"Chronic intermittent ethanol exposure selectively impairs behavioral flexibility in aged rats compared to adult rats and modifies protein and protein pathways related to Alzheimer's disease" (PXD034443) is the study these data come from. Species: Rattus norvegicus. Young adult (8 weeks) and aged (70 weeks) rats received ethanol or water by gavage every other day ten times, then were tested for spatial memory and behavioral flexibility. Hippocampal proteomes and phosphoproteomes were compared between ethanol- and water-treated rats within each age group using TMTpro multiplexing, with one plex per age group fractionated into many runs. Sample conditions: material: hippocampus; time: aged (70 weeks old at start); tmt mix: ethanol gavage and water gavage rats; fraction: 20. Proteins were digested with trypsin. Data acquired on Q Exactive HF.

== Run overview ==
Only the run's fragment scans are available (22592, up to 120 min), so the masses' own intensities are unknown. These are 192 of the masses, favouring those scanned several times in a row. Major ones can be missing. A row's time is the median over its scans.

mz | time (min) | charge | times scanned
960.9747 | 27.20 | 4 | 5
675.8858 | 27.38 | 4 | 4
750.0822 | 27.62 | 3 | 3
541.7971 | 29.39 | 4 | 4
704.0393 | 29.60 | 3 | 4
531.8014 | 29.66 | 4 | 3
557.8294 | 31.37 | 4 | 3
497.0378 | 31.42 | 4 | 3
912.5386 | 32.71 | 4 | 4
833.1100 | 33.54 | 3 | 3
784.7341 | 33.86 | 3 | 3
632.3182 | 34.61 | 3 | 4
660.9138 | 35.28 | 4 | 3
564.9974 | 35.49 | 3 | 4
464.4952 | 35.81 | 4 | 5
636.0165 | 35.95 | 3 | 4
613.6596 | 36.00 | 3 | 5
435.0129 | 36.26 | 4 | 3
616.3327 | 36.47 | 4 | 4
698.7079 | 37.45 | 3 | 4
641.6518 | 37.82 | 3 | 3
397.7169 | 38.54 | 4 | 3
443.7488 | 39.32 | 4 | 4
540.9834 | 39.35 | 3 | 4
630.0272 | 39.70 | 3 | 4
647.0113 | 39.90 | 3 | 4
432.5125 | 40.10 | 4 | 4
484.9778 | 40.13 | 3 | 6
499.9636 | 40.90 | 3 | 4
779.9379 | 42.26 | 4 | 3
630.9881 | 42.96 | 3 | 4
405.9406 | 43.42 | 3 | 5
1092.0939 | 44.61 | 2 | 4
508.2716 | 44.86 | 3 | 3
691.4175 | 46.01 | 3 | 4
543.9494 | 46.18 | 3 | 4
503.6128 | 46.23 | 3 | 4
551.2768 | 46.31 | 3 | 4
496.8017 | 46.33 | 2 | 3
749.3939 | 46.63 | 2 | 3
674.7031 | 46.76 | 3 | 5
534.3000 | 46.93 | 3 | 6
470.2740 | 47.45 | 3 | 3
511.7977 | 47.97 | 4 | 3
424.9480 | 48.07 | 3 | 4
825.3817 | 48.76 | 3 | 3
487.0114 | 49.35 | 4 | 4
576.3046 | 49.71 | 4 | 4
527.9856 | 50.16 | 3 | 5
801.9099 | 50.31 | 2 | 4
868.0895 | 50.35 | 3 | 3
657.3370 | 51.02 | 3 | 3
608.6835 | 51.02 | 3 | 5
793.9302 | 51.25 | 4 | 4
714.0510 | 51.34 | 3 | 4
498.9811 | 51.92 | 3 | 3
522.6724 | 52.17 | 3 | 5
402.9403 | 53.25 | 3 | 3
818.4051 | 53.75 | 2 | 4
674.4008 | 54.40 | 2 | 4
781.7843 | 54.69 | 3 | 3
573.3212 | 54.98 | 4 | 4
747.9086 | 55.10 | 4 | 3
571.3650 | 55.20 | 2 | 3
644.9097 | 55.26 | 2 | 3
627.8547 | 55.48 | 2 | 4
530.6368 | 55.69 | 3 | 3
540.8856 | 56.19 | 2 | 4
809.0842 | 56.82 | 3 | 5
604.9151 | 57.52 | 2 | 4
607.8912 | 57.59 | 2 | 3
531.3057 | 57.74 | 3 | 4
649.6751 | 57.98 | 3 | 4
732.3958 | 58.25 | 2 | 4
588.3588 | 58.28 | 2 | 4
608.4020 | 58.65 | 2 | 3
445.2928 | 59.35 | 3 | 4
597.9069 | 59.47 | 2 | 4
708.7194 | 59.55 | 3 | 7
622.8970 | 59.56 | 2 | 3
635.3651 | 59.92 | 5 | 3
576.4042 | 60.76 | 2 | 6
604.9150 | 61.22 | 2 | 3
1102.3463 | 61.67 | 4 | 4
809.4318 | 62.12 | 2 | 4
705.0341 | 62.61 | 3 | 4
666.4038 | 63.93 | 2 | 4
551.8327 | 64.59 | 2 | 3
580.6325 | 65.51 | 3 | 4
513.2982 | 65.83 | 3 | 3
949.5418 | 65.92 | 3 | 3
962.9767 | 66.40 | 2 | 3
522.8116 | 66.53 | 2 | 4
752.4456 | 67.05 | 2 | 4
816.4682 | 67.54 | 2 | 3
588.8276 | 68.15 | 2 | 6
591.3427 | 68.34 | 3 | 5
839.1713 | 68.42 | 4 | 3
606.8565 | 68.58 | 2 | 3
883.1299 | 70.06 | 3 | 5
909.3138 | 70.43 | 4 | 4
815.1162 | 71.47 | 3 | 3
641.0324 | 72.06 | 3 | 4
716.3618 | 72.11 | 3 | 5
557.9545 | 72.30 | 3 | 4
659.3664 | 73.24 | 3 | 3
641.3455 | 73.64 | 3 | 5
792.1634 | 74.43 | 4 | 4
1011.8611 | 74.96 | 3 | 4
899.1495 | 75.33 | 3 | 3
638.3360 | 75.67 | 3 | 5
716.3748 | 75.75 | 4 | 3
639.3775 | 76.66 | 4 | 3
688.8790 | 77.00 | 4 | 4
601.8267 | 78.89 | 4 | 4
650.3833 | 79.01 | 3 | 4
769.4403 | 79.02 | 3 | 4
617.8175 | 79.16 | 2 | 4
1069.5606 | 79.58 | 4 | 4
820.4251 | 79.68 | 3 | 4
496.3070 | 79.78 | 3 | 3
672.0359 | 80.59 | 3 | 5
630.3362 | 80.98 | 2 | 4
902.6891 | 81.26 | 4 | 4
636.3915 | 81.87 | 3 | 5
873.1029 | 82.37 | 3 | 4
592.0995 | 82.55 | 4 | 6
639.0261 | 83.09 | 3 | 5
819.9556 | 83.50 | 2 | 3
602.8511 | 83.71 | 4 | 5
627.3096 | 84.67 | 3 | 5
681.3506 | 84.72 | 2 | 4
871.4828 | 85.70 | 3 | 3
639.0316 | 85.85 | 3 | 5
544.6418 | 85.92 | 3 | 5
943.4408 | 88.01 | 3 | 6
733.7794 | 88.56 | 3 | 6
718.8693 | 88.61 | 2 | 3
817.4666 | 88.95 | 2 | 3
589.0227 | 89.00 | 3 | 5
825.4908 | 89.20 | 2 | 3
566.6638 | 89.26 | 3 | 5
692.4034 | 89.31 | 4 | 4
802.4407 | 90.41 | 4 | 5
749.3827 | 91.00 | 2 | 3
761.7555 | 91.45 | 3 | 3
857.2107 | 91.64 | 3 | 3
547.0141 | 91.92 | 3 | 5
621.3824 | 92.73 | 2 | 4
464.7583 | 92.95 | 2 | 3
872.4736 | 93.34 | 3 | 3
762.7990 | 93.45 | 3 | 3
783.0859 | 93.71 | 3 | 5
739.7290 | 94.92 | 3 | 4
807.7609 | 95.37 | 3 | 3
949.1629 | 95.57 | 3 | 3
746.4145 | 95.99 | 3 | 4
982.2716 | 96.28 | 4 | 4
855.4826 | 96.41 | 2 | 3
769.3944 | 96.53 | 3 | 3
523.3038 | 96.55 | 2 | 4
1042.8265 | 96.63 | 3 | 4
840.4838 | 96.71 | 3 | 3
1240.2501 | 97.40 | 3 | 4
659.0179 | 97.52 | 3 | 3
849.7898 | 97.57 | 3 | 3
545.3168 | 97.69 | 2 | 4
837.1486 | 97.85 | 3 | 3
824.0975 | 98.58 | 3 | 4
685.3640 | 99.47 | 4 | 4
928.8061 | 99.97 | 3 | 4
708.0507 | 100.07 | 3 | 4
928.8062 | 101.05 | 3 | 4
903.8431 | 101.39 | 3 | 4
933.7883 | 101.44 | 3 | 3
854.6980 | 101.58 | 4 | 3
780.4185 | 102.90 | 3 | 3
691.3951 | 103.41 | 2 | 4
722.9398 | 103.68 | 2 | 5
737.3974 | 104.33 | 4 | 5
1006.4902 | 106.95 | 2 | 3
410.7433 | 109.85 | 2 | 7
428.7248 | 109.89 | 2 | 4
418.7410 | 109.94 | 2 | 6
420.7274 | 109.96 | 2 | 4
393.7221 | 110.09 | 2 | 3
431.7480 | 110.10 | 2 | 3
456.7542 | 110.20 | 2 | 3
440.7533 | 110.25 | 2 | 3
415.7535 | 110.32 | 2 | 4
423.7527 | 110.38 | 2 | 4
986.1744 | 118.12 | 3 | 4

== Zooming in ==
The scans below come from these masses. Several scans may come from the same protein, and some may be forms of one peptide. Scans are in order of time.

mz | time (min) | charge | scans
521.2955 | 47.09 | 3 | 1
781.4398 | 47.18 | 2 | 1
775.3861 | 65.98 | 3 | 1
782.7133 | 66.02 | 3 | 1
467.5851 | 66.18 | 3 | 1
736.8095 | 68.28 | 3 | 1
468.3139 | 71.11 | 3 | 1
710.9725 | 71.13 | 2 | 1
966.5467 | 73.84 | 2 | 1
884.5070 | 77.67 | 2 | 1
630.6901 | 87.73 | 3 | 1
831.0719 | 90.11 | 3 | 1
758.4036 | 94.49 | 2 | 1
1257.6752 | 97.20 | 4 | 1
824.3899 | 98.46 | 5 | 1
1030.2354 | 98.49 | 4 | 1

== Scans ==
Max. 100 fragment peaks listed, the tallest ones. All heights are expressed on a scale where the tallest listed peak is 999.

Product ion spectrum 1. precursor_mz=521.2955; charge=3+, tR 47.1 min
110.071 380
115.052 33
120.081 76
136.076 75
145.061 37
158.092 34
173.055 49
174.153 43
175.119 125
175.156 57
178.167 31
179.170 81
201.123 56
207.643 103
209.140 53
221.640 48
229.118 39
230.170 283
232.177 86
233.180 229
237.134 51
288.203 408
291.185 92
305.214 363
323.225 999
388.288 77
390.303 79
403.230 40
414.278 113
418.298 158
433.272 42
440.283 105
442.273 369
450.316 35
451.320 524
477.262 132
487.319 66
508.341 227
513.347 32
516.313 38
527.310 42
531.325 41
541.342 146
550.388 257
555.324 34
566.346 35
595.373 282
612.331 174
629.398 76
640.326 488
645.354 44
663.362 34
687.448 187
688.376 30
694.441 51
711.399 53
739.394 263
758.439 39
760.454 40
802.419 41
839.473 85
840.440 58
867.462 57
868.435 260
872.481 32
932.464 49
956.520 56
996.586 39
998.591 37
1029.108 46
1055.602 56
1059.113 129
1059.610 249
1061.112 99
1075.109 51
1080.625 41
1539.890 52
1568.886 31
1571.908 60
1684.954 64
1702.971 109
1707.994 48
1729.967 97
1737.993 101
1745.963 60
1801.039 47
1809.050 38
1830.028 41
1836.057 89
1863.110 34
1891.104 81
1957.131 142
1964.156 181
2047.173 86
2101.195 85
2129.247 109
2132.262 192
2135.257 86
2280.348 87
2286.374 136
Potential peptides:
* (+304.21)-DGYVEVSGK(+304.21) (0.99)
Source protein: Heat shock protein beta-8 (Hspb8, Q9EPX0)
Peaks accounted for: 451.32 is y1; 508.34 is y2; 595.37 is y3; 694.44 is y4; 477.26 is b2; 640.33 is b3; 739.39 is b4; 868.44 is b5; 612.33 is a3; 711.40 is a4; 840.44 is a5; 136.08 is immonium Y; 305.21 is intact tag

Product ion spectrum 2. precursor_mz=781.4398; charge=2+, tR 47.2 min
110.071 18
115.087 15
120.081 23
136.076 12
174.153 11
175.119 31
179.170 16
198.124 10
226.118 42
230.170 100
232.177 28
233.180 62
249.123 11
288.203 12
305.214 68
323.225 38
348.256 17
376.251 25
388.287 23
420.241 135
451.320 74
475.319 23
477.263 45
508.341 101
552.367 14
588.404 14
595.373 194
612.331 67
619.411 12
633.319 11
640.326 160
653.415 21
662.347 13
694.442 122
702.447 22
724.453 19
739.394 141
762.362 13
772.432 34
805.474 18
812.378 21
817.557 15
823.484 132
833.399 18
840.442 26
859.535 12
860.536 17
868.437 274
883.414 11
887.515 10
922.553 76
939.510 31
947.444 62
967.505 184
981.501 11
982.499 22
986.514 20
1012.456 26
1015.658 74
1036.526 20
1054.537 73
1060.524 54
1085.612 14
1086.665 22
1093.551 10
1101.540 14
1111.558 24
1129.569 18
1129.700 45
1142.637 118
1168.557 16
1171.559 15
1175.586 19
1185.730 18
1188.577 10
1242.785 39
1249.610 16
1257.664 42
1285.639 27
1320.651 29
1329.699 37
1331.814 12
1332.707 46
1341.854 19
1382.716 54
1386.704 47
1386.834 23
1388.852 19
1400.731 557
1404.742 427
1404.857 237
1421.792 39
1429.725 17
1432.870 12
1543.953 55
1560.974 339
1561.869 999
Same neutral mass as scan 1, in a different charge state and at about the same time. Shared peaks include scan 1's b2, b3, b4, b5, y1, y2, y3 and y4.
Potential peptides:
* (+304.21)-DGYVEVSGK(+304.21) (0.99)
Source protein: Heat shock protein beta-8 (Hspb8, Q9EPX0)
Peaks accounted for: 451.32 is y1; 508.34 is y2; 595.37 is y3; 694.44 is y4; 823.48 is y5; 922.55 is y6; 1085.61 is y7; 1142.64 is y8; 420.24 is b1; 477.26 is b2; 640.33 is b3; 739.39 is b4; 868.44 is b5; 967.51 is b6; 1054.54 is b7; 1111.56 is b8; 805.47 is y5-18; 1036.53 is b7-18; 1093.55 is b8-18; 612.33 is a3; 840.44 is a5; 939.51 is a6; 772.43 is parent-18^2+; 1561.87 is parent; 136.08 is immonium Y; 305.21 is intact tag

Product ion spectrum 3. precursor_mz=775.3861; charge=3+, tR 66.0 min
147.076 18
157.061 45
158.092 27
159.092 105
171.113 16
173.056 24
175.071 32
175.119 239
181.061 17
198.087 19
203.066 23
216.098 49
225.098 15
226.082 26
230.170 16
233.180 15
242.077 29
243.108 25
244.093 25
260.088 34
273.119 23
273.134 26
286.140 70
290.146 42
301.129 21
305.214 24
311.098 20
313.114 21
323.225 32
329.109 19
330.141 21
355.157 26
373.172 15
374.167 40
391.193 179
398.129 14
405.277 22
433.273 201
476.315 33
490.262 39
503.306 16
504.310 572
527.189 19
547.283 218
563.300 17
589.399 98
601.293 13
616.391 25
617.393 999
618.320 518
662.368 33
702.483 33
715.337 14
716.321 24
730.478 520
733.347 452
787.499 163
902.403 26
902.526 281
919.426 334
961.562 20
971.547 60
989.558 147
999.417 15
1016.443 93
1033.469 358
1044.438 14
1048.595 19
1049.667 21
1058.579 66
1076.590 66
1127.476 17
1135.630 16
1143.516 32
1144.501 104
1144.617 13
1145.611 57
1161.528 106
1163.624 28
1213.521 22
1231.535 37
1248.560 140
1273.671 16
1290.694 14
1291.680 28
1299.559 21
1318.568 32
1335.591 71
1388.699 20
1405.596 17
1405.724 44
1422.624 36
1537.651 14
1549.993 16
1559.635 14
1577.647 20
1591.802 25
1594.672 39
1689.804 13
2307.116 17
Potential peptides:
* (+304.21)-QALLGDSSSQNWDAGVTDR (0.99)
Source protein: Syntaxin-6 (Stx6, Q63635)
Peaks accounted for: 175.12 is y1; 290.15 is y2; 391.19 is y3; 490.26 is y4; 547.28 is y5; 618.32 is y6; 733.35 is y7; 919.43 is y8; 1033.47 is y9; 1161.53 is y10; 1248.56 is y11; 1335.59 is y12; 1422.62 is y13; 1537.65 is y14; 1594.67 is y15; 433.27 is b1; 504.31 is b2; 617.39 is b3; 730.48 is b4; 787.50 is b5; 902.53 is b6; 989.56 is b7; 1076.59 is b8; 1163.62 is b9; 1291.68 is b10; 1405.72 is b11; 1591.80 is b12; 158.09 is y1-17; 273.12 is y2-17; 374.17 is y3-17; 601.29 is y6-17; 715.34 is y7-18; 716.32 is y7-17; 902.40 is y8-17; 1016.44 is y9-17; 1143.52 is y10-18; 1144.50 is y10-17; 1231.54 is y11-17; 1318.57 is y12-17; 1405.60 is y13-17; 1577.65 is y15-17; 971.55 is b7-18; 1058.58 is b8-18; 1145.61 is b9-18; 1273.67 is b10-18; 1388.70 is b11-17; 1689.80 is b13-17; 405.28 is a1; 476.32 is a2; 589.40 is a3; 702.48 is a4; 961.56 is a7; 1048.60 is a8; 1135.63 is a9; 147.08 is int(SS-28); 157.06 is int(SS-18); 171.11 is int(LG); 173.06 is int(GD); 175.07 is int(SS); 198.09 is int(SQ-18); 203.07 is int(DS); 216.10 is int(SQ); 242.08 is int(GDS-18); 243.11 is int(QN); 244.09 is int(DAG); 260.09 is int(GDS); 273.13 is int(NW-28); 286.14 is int(LGD); 301.13 is int(NW); 330.14 is int(SQN); 373.17 is int(LGDS); 159.09 is immonium W; 305.21 is intact tag

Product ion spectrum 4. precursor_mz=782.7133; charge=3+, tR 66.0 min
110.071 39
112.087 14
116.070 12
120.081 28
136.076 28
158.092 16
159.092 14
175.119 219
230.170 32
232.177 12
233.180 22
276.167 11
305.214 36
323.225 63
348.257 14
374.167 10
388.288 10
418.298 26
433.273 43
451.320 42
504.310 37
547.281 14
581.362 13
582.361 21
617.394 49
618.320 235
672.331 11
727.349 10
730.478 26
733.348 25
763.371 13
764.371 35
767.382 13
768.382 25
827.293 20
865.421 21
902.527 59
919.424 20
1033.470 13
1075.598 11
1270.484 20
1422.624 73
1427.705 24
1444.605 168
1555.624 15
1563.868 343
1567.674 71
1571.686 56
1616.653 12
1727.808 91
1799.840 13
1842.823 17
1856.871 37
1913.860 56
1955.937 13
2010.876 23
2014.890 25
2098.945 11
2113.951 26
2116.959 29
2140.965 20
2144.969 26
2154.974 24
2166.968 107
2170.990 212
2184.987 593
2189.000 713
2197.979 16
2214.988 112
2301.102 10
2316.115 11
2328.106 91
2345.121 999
Against scan 3, this peptide measures about 21.98 Da heavier. The peaks in common include scan 3's b4, y1, y5, y6, y7, y8, y9 and y13. Moved by the same mass: scan 3's b11 to 1427.71, y15 to 1616.65.
Potential peptides:
* (+304.21)-QALLGDSSSQNWDAGVTDR + a sodium ion in place of a proton (+21.982 Da) (site open) (0.90)
Source protein: Syntaxin-6 (Stx6, Q63635)
Peaks accounted for: 175.12 is y1; 547.28 is y5; 618.32 is y6; 733.35 is y7; 919.42 is y8; 1033.47 is y9; 1422.62 is y13; 1616.65 is y15; 1842.82 is y17; 1913.86 is y18; 433.27 is b1; 504.31 is b2; 617.39 is b3; 730.48 is b4; 1427.71 is b11; 1799.84 is b14; 1856.87 is b15; 1955.94 is b16; 158.09 is y1-17; 374.17 is y3-17; 2154.97 is b18-17; 112.09 is immonium R-17; 159.09 is immonium W; 305.21 is intact tag

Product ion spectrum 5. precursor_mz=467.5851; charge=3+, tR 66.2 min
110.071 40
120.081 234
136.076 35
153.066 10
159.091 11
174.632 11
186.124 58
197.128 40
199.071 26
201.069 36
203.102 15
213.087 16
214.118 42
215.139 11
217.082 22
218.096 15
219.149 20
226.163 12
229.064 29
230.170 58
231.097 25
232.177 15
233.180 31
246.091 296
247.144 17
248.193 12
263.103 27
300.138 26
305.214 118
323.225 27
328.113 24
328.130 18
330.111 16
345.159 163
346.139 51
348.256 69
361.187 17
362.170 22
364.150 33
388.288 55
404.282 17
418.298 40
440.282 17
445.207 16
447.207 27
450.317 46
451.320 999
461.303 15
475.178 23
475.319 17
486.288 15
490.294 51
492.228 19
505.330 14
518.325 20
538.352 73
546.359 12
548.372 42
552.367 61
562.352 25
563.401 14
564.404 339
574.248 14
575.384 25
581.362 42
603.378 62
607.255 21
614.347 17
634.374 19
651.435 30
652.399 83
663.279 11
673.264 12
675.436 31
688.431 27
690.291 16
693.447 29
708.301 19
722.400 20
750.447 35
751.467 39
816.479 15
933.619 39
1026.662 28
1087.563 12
Potential peptides:
* MNVFDTELK(+304.21) (0.99)
Source protein: Sarcoplasmic/endoplasmic reticulum calcium ATPase 2 (Atp2a2, P11507)
Peaks accounted for: 451.32 is y1; 226.16 is y1^2+; 564.40 is y2; 693.45 is y3; 246.09 is b2; 345.16 is b3; 492.23 is b4; 607.26 is b5; 708.30 is b6; 675.44 is y3-18; 229.06 is b2-17; 328.13 is b3-17; 690.29 is b6-18; 218.10 is a2; 186.12 is int(NV-28); 199.07 is int(DT-18); 203.10 is int(TE-28); 213.09 is int(TE-18); 214.12 is int(NV); 217.08 is int(DT); 219.15 is int(VF-28); 231.10 is int(TE); 247.14 is int(VF); 263.10 is int(FD); 346.14 is int(FDT-18); 361.19 is int(NVF); 362.17 is int(VFD); 364.15 is int(FDT); 120.08 is immonium F; 305.21 is intact tag

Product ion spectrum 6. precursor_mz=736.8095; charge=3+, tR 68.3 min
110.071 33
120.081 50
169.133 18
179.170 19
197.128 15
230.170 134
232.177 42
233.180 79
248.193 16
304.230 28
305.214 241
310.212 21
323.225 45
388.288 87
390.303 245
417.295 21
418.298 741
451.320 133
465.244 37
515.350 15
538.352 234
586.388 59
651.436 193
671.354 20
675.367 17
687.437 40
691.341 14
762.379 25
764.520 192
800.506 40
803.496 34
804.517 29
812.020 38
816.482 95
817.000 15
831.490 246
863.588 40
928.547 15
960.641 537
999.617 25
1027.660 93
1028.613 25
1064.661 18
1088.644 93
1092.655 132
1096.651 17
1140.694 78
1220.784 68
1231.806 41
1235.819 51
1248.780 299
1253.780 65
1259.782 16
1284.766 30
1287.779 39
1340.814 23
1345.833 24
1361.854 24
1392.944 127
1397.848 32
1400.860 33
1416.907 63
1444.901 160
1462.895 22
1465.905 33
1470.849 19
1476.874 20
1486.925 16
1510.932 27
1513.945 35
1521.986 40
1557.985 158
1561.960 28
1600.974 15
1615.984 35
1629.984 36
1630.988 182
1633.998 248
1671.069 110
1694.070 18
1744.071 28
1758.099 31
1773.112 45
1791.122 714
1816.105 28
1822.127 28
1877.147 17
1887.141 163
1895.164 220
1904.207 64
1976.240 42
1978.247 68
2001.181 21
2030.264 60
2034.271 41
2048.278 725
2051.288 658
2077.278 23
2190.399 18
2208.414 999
Potential peptides:
* (+304.21)-LPATEK(+304.21)PVLLSK(+304.21) (0.99)
Source protein: Hypoxia up-regulated protein 1 (Hyou1, Q63617)
Peaks accounted for: 451.32 is y1; 538.35 is y2; 651.44 is y3; 764.52 is y4; 863.59 is y5; 960.64 is y6; 1392.94 is y7; 1521.99 is y8; 812.02 is y9^2+; 1694.07 is y10; 1791.12 is y11; 418.30 is b1; 515.35 is b2; 586.39 is b3; 687.44 is b4; 816.48 is b5; 1248.78 is b6; 1345.83 is b7; 1444.90 is b8; 1557.99 is b9; 1671.07 is b10; 1758.10 is b11; 1773.11 is y11-18; 390.30 is a1; 1220.78 is a6; 1416.91 is a8; 2208.41 is parent; 169.13 is int(PV-28); 197.13 is int(PV); 310.21 is int(PVL); 831.49 is int(PATEK(+304.21)); 928.55 is int(PATEK(+304.21)P); 305.21 is intact tag

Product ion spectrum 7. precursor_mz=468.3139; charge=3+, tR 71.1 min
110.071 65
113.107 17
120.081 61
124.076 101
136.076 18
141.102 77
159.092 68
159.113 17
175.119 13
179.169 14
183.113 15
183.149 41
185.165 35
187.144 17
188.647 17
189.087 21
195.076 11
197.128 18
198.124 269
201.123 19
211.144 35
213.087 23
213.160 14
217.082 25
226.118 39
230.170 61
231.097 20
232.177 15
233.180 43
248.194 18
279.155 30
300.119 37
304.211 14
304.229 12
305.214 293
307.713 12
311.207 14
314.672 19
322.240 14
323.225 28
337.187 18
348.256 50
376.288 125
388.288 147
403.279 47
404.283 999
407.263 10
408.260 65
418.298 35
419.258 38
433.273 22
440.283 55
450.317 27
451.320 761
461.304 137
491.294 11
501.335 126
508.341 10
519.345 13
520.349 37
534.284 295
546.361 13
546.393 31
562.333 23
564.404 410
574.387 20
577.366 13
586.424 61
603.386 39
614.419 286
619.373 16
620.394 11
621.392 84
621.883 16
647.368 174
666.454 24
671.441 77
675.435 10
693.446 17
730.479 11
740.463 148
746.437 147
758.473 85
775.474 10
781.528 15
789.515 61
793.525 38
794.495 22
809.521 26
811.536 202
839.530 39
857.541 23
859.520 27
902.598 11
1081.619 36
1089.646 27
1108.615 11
Potential peptides: no confident match

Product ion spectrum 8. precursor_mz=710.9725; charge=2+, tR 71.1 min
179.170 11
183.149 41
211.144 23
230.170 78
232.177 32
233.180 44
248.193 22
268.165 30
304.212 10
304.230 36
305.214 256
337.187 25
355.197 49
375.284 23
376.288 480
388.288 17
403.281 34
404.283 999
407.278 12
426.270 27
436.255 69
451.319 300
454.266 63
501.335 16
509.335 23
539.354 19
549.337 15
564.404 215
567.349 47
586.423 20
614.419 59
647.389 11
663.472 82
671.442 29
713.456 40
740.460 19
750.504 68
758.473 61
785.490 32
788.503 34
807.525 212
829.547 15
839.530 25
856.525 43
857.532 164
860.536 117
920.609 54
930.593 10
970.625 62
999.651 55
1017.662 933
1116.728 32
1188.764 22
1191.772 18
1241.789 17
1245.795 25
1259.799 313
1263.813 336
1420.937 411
Potential peptides:
* (+304.21)-VPLGSVIK(+304.21) (0.99)
Source protein: Amine oxidase [flavin-containing] B (Maob, P19643)
Peaks accounted for: 451.32 is y1; 564.40 is y2; 663.47 is y3; 750.50 is y4; 807.53 is y5; 920.61 is y6; 1017.66 is y7; 509.34 is y7^2+; 404.28 is b1; 501.34 is b2; 614.42 is b3; 671.44 is b4; 758.47 is b5; 970.63 is b7; 999.65 is y7-18; 740.46 is b5-18; 839.53 is b6-18; 376.29 is a1; 586.42 is a3; 1420.94 is parent; 183.15 is int(PL-28); 211.14 is int(PL); 268.17 is int(PLG); 355.20 is int(PLGS); 454.27 is int(PLGSV); 567.35 is int(PLGSVI); 305.21 is intact tag

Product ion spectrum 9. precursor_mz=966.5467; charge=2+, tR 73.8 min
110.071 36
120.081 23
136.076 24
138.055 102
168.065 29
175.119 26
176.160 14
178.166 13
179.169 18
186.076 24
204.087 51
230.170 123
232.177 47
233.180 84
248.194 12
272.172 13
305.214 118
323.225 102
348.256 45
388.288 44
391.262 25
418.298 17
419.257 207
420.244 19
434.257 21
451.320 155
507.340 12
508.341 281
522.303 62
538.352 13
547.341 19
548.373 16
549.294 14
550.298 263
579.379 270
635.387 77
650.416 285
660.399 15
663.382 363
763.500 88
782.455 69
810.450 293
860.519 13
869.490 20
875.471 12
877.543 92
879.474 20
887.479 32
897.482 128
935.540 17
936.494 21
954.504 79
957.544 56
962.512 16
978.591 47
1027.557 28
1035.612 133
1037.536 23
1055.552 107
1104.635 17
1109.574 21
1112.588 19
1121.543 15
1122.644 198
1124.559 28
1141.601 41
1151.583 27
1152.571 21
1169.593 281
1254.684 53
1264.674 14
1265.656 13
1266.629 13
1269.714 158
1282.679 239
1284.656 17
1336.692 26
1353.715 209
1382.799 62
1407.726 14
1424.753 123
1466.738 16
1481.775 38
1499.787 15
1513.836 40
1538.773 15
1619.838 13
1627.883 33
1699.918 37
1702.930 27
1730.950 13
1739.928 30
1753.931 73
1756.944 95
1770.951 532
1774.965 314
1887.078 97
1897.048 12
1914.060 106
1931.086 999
Potential peptides:
* (+304.21)-NMLFSGTNIAAGK(+304.21) (0.99)
Source protein: Sarcoplasmic/endoplasmic reticulum calcium ATPase 2 (Atp2a2, P11507) (or a close relative)
Peaks accounted for: 451.32 is y1; 508.34 is y2; 579.38 is y3; 650.42 is y4; 763.50 is y5; 877.54 is y6; 978.59 is y7; 1035.61 is y8; 1122.64 is y9; 1269.71 is y10; 1382.80 is y11; 1513.84 is y12; 419.26 is b1; 550.30 is b2; 663.38 is b3; 810.45 is b4; 897.48 is b5; 954.50 is b6; 1055.55 is b7; 1169.59 is b8; 1282.68 is b9; 1353.72 is b10; 1424.75 is b11; 1481.78 is b12; 860.52 is y6-17; 1104.64 is y9-18; 879.47 is b5-18; 936.49 is b6-18; 1037.54 is b7-18; 1151.58 is b8-18; 1152.57 is b8-17; 1264.67 is b9-18; 1265.66 is b9-17; 1336.69 is b10-17; 1407.73 is b11-17; 391.26 is a1; 522.30 is a2; 635.39 is a3; 782.46 is a4; 869.49 is a5; 1027.56 is a7; 1141.60 is a8; 1254.68 is a9; 957.54 is parent-18^2+; 120.08 is immonium F; 305.21 is intact tag

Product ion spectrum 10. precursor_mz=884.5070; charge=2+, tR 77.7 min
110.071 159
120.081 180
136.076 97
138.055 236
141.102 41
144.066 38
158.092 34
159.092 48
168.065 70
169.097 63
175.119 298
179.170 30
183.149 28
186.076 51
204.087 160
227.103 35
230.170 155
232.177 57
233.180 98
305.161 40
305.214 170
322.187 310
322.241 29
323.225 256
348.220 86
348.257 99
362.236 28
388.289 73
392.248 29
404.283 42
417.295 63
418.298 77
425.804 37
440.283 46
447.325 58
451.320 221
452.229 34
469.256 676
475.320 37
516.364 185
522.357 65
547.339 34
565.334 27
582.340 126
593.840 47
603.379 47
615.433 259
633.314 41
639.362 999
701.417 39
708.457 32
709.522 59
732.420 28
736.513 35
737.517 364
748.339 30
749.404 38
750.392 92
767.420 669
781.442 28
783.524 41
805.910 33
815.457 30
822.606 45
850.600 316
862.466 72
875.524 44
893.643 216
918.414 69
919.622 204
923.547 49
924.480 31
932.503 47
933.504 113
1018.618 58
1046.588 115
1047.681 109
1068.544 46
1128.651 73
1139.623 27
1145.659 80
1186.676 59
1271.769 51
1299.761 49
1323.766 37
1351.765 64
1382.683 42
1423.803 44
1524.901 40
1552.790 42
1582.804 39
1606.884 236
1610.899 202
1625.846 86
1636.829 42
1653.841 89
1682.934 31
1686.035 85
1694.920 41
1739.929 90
Potential peptides:
* (+304.21)-K(+304.21)LC(+47.98)QGLFFR (0.90)
Source protein: Hypoxia up-regulated protein 1 (Hyou1, Q63617)
Peaks accounted for: 175.12 is y1; 322.19 is y2; 469.26 is y3; 582.34 is y4; 639.36 is y5; 767.42 is y6; 918.41 is y7; 737.52 is b1; 850.60 is b2; 565.33 is b4^2+; 1186.68 is b5; 593.84 is b5^2+; 1299.76 is b6; 158.09 is y1-17; 305.16 is y2-17; 452.23 is y3-17; 750.39 is y6-17; 709.52 is a1; 822.61 is a2; 1271.77 is a6; 120.08 is immonium F; 305.21 is intact tag

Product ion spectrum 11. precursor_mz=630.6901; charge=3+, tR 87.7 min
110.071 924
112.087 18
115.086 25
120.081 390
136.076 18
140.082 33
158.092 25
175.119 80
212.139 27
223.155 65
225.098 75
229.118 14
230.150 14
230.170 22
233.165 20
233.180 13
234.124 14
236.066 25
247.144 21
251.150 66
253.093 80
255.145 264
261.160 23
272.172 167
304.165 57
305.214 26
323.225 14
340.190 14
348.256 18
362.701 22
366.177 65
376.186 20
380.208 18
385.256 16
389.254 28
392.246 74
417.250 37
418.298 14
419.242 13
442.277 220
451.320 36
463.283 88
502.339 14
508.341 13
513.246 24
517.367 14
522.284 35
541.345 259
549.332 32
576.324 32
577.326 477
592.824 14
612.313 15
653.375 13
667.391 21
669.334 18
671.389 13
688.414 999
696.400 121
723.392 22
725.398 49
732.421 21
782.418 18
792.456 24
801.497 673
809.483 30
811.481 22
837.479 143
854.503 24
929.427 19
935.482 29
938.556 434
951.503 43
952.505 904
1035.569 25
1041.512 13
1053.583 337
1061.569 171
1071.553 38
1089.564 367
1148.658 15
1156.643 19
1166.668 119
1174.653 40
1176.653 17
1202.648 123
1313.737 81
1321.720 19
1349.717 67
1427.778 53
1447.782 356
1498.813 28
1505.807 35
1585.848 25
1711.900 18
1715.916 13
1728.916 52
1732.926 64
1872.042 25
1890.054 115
Potential peptides:
* (+304.21)-SANFLDHLFVGIPR (0.99)
Source protein: T-cell immunomodulatory protein (Itfg1, Q8R4E1)
Peaks accounted for: 175.12 is y1; 272.17 is y2; 385.26 is y3; 442.28 is y4; 541.35 is y5; 688.41 is y6; 801.50 is y7; 938.56 is y8; 1053.58 is y9; 1166.67 is y10; 1313.74 is y11; 1427.78 is y12; 1498.81 is y13; 392.25 is b1; 463.28 is b2; 577.33 is b3; 837.48 is b5; 952.51 is b6; 1089.56 is b7; 1202.65 is b8; 1349.72 is b9; 1505.81 is b11; 158.09 is y1-17; 255.15 is y2-17; 671.39 is y6-17; 1035.57 is y9-18; 1148.66 is y10-18; 935.48 is b6-17; 1071.55 is b7-18; 592.82 is b8-18^2+; 549.33 is a3; 809.48 is a5; 1061.57 is a7; 1174.65 is a8; 1321.72 is a9; 1890.05 is parent; 223.16 is int(HL-28); 225.10 is int(DH-28); 229.12 is int(LD); 233.17 is int(FL-28); 247.14 is int(FV); 251.15 is int(HL); 253.09 is int(DH); 261.16 is int(FL); 304.17 is int(FVG); 366.18 is int(LDH); 376.19 is int(FLD); 417.25 is int(LFVG); 513.25 is int(FLDH); 110.07 is immonium H; 112.09 is immonium R-17; 120.08 is immonium F; 305.21 is intact tag

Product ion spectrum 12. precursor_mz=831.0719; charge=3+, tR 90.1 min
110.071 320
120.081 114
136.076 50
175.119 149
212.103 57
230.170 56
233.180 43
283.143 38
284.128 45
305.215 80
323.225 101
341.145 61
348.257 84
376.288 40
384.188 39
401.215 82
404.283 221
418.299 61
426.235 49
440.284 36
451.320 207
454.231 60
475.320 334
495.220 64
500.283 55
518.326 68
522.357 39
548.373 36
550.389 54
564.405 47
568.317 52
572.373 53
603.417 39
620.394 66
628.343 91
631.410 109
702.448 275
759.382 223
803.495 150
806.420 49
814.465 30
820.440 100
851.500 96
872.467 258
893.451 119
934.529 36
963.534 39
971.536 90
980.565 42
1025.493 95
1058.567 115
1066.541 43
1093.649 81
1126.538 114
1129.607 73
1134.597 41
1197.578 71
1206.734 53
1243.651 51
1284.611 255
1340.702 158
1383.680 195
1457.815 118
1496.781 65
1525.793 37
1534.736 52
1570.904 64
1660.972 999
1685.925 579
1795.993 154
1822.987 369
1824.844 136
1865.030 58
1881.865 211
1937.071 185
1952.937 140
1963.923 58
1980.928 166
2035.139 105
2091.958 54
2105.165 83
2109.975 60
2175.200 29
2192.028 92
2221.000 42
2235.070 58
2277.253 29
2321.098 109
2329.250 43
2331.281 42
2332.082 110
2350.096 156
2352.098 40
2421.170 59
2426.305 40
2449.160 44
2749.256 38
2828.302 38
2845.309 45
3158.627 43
Potential peptides: not identified

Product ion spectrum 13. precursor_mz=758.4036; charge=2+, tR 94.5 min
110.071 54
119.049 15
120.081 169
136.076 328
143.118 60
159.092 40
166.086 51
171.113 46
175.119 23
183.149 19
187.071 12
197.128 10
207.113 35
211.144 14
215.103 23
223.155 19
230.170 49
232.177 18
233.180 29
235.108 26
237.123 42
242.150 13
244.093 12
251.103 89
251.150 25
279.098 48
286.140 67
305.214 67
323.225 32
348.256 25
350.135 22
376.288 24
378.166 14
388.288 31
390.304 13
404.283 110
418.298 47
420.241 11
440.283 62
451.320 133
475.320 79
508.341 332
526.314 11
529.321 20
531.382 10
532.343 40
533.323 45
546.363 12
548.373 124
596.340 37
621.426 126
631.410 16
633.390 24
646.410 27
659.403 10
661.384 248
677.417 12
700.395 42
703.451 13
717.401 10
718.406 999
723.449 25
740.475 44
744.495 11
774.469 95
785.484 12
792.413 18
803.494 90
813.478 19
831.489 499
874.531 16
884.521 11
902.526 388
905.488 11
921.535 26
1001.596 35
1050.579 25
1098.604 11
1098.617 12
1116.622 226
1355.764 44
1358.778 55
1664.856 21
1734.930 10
Potential peptides: no confident match

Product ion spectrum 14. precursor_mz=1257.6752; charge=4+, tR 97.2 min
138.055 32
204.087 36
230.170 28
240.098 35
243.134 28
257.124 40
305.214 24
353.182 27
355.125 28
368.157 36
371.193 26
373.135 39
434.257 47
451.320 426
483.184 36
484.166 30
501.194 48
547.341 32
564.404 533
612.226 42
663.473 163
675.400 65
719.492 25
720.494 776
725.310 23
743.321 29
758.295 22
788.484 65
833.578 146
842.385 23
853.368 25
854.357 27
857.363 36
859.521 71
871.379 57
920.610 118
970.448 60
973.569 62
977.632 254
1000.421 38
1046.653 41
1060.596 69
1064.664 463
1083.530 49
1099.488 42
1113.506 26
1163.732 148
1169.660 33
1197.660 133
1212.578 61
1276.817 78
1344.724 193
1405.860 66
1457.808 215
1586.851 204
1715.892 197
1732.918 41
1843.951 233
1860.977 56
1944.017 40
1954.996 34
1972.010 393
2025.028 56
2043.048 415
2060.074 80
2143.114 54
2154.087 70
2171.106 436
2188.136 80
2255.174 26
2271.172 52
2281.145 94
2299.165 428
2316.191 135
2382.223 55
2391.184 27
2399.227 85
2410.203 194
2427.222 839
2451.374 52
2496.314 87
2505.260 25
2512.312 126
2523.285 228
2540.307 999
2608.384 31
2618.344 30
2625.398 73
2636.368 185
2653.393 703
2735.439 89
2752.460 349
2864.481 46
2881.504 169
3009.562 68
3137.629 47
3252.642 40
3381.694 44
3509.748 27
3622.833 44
Potential peptides:
* (+304.21)-ELQLANSHFIEEQQAQQQLIVEQQDEQLELVSGSIGVLK(+304.21) (0.99)
Source protein: Syntaxin-6 (Stx6, Q63635)
Peaks accounted for: 451.32 is y1; 564.40 is y2; 663.47 is y3; 720.49 is y4; 833.58 is y5; 920.61 is y6; 977.63 is y7; 1064.66 is y8; 1163.73 is y9; 1276.82 is y10; 1405.86 is y11; 434.26 is b1; 547.34 is b2; 675.40 is b3; 788.48 is b4; 859.52 is b5; 973.57 is b6; 1060.60 is b7; 1197.66 is b8; 1344.72 is b9; 1457.81 is b10; 1586.85 is b11; 1715.89 is b12; 1843.95 is b13; 1972.01 is b14; 2043.05 is b15; 2171.11 is b16; 2299.17 is b17; 2427.22 is b18; 2540.31 is b19; 2653.39 is b20; 2752.46 is b21; 2881.50 is b22; 3009.56 is b23; 3137.63 is b24; 3252.64 is b25; 3381.69 is b26; 3509.75 is b27; 3622.83 is b28; 1046.65 is y8-18; 1955.00 is b14-17; 2025.03 is b15-18; 2154.09 is b16-17; 2281.15 is b17-18; 2410.20 is b18-17; 2523.29 is b19-17; 2636.37 is b20-17; 2735.44 is b21-17; 2864.48 is b22-17; 1169.66 is a8; 1944.02 is a14; 2143.11 is a16; 2271.17 is a17; 2399.23 is a18; 2512.31 is a19; 2625.40 is a20; 243.13 is int(IE); 257.12 is int(QQ); 353.18 is int(EQL-18); 355.13 is int(QDE-18); 371.19 is int(EQL); 373.14 is int(QDE); 501.19 is int(EQQD); 305.21 is intact tag

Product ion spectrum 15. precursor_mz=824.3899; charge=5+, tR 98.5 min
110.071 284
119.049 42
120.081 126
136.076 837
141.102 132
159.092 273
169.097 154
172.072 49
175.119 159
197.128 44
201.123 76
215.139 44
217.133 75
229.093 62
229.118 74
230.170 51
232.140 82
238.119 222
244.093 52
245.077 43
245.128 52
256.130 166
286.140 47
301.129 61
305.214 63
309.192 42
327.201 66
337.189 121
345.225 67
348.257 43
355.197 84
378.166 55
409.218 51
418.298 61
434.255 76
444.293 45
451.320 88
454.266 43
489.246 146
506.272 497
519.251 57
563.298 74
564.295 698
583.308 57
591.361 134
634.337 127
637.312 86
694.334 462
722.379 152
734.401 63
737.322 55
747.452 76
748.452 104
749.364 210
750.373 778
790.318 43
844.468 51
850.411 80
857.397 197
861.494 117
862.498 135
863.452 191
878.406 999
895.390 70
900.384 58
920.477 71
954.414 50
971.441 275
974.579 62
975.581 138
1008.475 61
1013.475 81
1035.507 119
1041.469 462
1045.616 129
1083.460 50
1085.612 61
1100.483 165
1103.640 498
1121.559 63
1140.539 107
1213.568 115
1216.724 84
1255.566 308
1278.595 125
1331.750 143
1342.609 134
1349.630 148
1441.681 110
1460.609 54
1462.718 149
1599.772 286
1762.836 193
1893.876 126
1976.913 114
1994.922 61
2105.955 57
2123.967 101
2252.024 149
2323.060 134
Potential peptides:
* (+304.21)-GSDWLGDQDAIHYMTEQAPASVVELENYGMPFSR (0.99)
Source protein: Succinate dehydrogenase [ubiquinone] flavoprotein subunit, mitochondrial (Sdha, Q920L2)
Peaks accounted for: 175.12 is y1; 409.22 is y3; 506.27 is y4; 637.31 is y5; 694.33 is y6; 857.40 is y7; 971.44 is y8; 1100.48 is y9; 1213.57 is y10; 1342.61 is y11; 1441.68 is y12; 564.30 is b3; 750.37 is b4; 863.45 is b5; 920.48 is b6; 1035.51 is b7; 1278.60 is b9; 1349.63 is b10; 1462.72 is b11; 1599.77 is b12; 1762.84 is b13; 1893.88 is b14; 1994.92 is b15; 2123.97 is b16; 2252.02 is b17; 2323.06 is b18; 489.25 is y4-17; 954.41 is y8-17; 1083.46 is y9-17; 1976.91 is b15-18; 2105.96 is b16-18; 722.38 is a4; 141.10 is int(AP-28); 169.10 is int(AP); 201.12 is int(VE-28); 217.13 is int(PF-28); 229.12 is int(VE); 238.12 is int(PAS-18); 244.09 is int(DQ); 245.13 is int(PF); 256.13 is int(PAS); 286.14 is int(LGD); 301.13 is int(HY); 355.20 is int(PASV); 454.27 is int(PASVV); 583.31 is int(PASVVE); 110.07 is immonium H; 120.08 is immonium F; 136.08 is immonium Y; 159.09 is immonium W; 305.21 is intact tag
Probable co-eluting peptide: (+304.21)-EEADEYVDIGALNGVFVLGR, charge 3, m/z 824.10; its peaks: 232.14 is y2; 345.23 is y3; 444.29 is y4; 563.30 is b2; 591.36 is y5; 634.34 is b3; 747.45 is y7; 749.36 is b4; 861.49 is y8; 878.41 is b5; 974.58 is y9; 1041.47 is b6; 1045.62 is y10; 1140.54 is b7; 1255.57 is b8

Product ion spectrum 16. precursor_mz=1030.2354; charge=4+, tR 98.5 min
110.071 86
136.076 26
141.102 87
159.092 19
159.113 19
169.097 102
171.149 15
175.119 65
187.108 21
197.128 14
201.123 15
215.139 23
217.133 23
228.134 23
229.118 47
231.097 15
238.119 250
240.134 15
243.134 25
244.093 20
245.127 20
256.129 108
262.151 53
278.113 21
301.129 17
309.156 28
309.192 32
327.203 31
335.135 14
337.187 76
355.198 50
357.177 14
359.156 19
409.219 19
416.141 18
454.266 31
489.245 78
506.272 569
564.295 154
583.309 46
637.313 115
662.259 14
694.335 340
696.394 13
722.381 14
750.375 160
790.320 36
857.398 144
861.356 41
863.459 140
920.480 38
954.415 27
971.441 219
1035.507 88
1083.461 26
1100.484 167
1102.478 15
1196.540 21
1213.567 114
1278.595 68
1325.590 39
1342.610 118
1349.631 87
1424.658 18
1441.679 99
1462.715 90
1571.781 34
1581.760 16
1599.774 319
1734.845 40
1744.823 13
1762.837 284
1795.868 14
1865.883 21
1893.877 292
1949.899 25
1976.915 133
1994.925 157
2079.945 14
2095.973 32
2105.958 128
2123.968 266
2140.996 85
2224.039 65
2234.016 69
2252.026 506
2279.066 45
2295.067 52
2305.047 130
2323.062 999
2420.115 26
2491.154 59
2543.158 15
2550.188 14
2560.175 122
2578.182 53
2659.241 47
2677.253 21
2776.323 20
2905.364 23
Same neutral mass as scan 15, at another charge and at about the same time. Shared peaks include scan 15's y5, y6, y7, y8, y9, y10, y11 and y12.
Potential peptides:
* (+304.21)-GSDWLGDQDAIHYMTEQAPASVVELENYGMPFSR (0.99)
Source protein: Succinate dehydrogenase [ubiquinone] flavoprotein subunit, mitochondrial (Sdha, Q920L2)
Peaks accounted for: 175.12 is y1; 262.15 is y2; 409.22 is y3; 506.27 is y4; 637.31 is y5; 694.34 is y6; 857.40 is y7; 971.44 is y8; 1100.48 is y9; 1213.57 is y10; 1342.61 is y11; 1441.68 is y12; 1795.87 is y16; 564.30 is b3; 750.38 is b4; 863.46 is b5; 920.48 is b6; 1035.51 is b7; 1278.60 is b9; 1349.63 is b10; 1462.72 is b11; 1599.77 is b12; 1762.84 is b13; 1893.88 is b14; 1994.93 is b15; 2123.97 is b16; 2252.03 is b17; 2323.06 is b18; 2420.12 is b19; 2491.15 is b20; 2578.18 is b21; 2677.25 is b22; 2776.32 is b23; 2905.36 is b24; 245.13 is y2-17; 489.25 is y4-17; 954.42 is y8-17; 1083.46 is y9-17; 1196.54 is y10-17; 1325.59 is y11-17; 1424.66 is y12-17; 1581.76 is b12-18; 1744.82 is b13-18; 1976.92 is b15-18; 2105.96 is b16-18; 2234.02 is b17-18; 2305.05 is b18-18; 2560.18 is b21-18; 2659.24 is b22-18; 722.38 is a4; 1571.78 is a12; 1734.85 is a13; 1865.88 is a14; 2095.97 is a16; 2224.04 is a17; 2295.07 is a18; 2550.19 is a21; 141.10 is int(AP-28); 159.11 is int(SV-28); 169.10 is int(AP); 187.11 is int(SV); 201.12 is int(VE-28); 215.14 is int(EL-28); 229.12 is int(VE); 231.10 is int(TE); 238.12 is int(PAS-18); 240.13 is int(APA); 243.13 is int(EL); 244.09 is int(DQ); 256.13 is int(PAS); 278.11 is int(NY); 301.13 is int(HY); 335.14 is int(NYG); 355.20 is int(PASV); 357.18 is int(LEN); 359.16 is int(TEQ); 416.14 is int(GDQD); 454.27 is int(PASVV); 583.31 is int(PASVVE); 110.07 is immonium H; 136.08 is immonium Y; 159.09 is immonium W

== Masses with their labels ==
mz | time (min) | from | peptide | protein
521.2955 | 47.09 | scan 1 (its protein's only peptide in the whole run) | (+304.21)-DGYVEVSGK(+304.21) | Hspb8 (rests on one peptide)
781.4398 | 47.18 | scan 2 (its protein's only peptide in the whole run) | (+304.21)-DGYVEVSGK(+304.21) | Hspb8 (rests on one peptide)
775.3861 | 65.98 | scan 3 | (+304.21)-QALLGDSSSQNWDAGVTDR | Stx6
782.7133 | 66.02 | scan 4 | (+304.21)-QALLGDSSSQNWDAGVTDR plus a sodium ion in place of a proton (+21.982 Da), site not determined | Stx6
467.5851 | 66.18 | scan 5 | MNVFDTELK(+304.21) | Atp2a2
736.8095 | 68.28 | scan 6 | (+304.21)-LPATEK(+304.21)PVLLSK(+304.21) | Hyou1
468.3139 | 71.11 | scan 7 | no label | -
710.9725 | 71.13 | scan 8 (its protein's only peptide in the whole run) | (+304.21)-VPLGSVIK(+304.21) | Maob (rests on one peptide)
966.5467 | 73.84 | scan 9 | (+304.21)-NMLFSGTNIAAGK(+304.21) | Atp2a2 (or a close relative)
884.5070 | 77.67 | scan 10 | (+304.21)-K(+304.21)LC(+47.98)QGLFFR | Hyou1
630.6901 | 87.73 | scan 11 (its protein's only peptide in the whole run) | (+304.21)-SANFLDHLFVGIPR | Itfg1 (rests on one peptide)
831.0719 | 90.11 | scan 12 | no label | -
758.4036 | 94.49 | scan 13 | no label | -
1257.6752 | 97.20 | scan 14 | (+304.21)-ELQLANSHFIEEQQAQQQLIVEQQDEQLELVSGSIGVLK(+304.21) | Stx6
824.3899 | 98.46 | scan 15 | (+304.21)-GSDWLGDQDAIHYMTEQAPASVVELENYGMPFSR | Sdha
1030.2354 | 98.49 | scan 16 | (+304.21)-GSDWLGDQDAIHYMTEQAPASVVELENYGMPFSR | Sdha

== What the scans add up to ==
- Scans 3, 4 and 14: 2 peptides of Syntaxin-6 (Stx6, Q63635). These scans cover residues 121-139 and 146-184 of its 255 residues.
- Scans 5 and 9: 2 peptides of Sarcoplasmic/endoplasmic reticulum calcium ATPase 2 (Atp2a2, P11507). These scans cover residues 206-218 and 452-460 of its 1043 residues. 1 of the peptides could also come from a close relative.
- Scans 6 and 10: 2 peptides of Hypoxia up-regulated protein 1 (Hyou1, Q63617). These scans cover residues 803-811 and 878-889 of its 999 residues.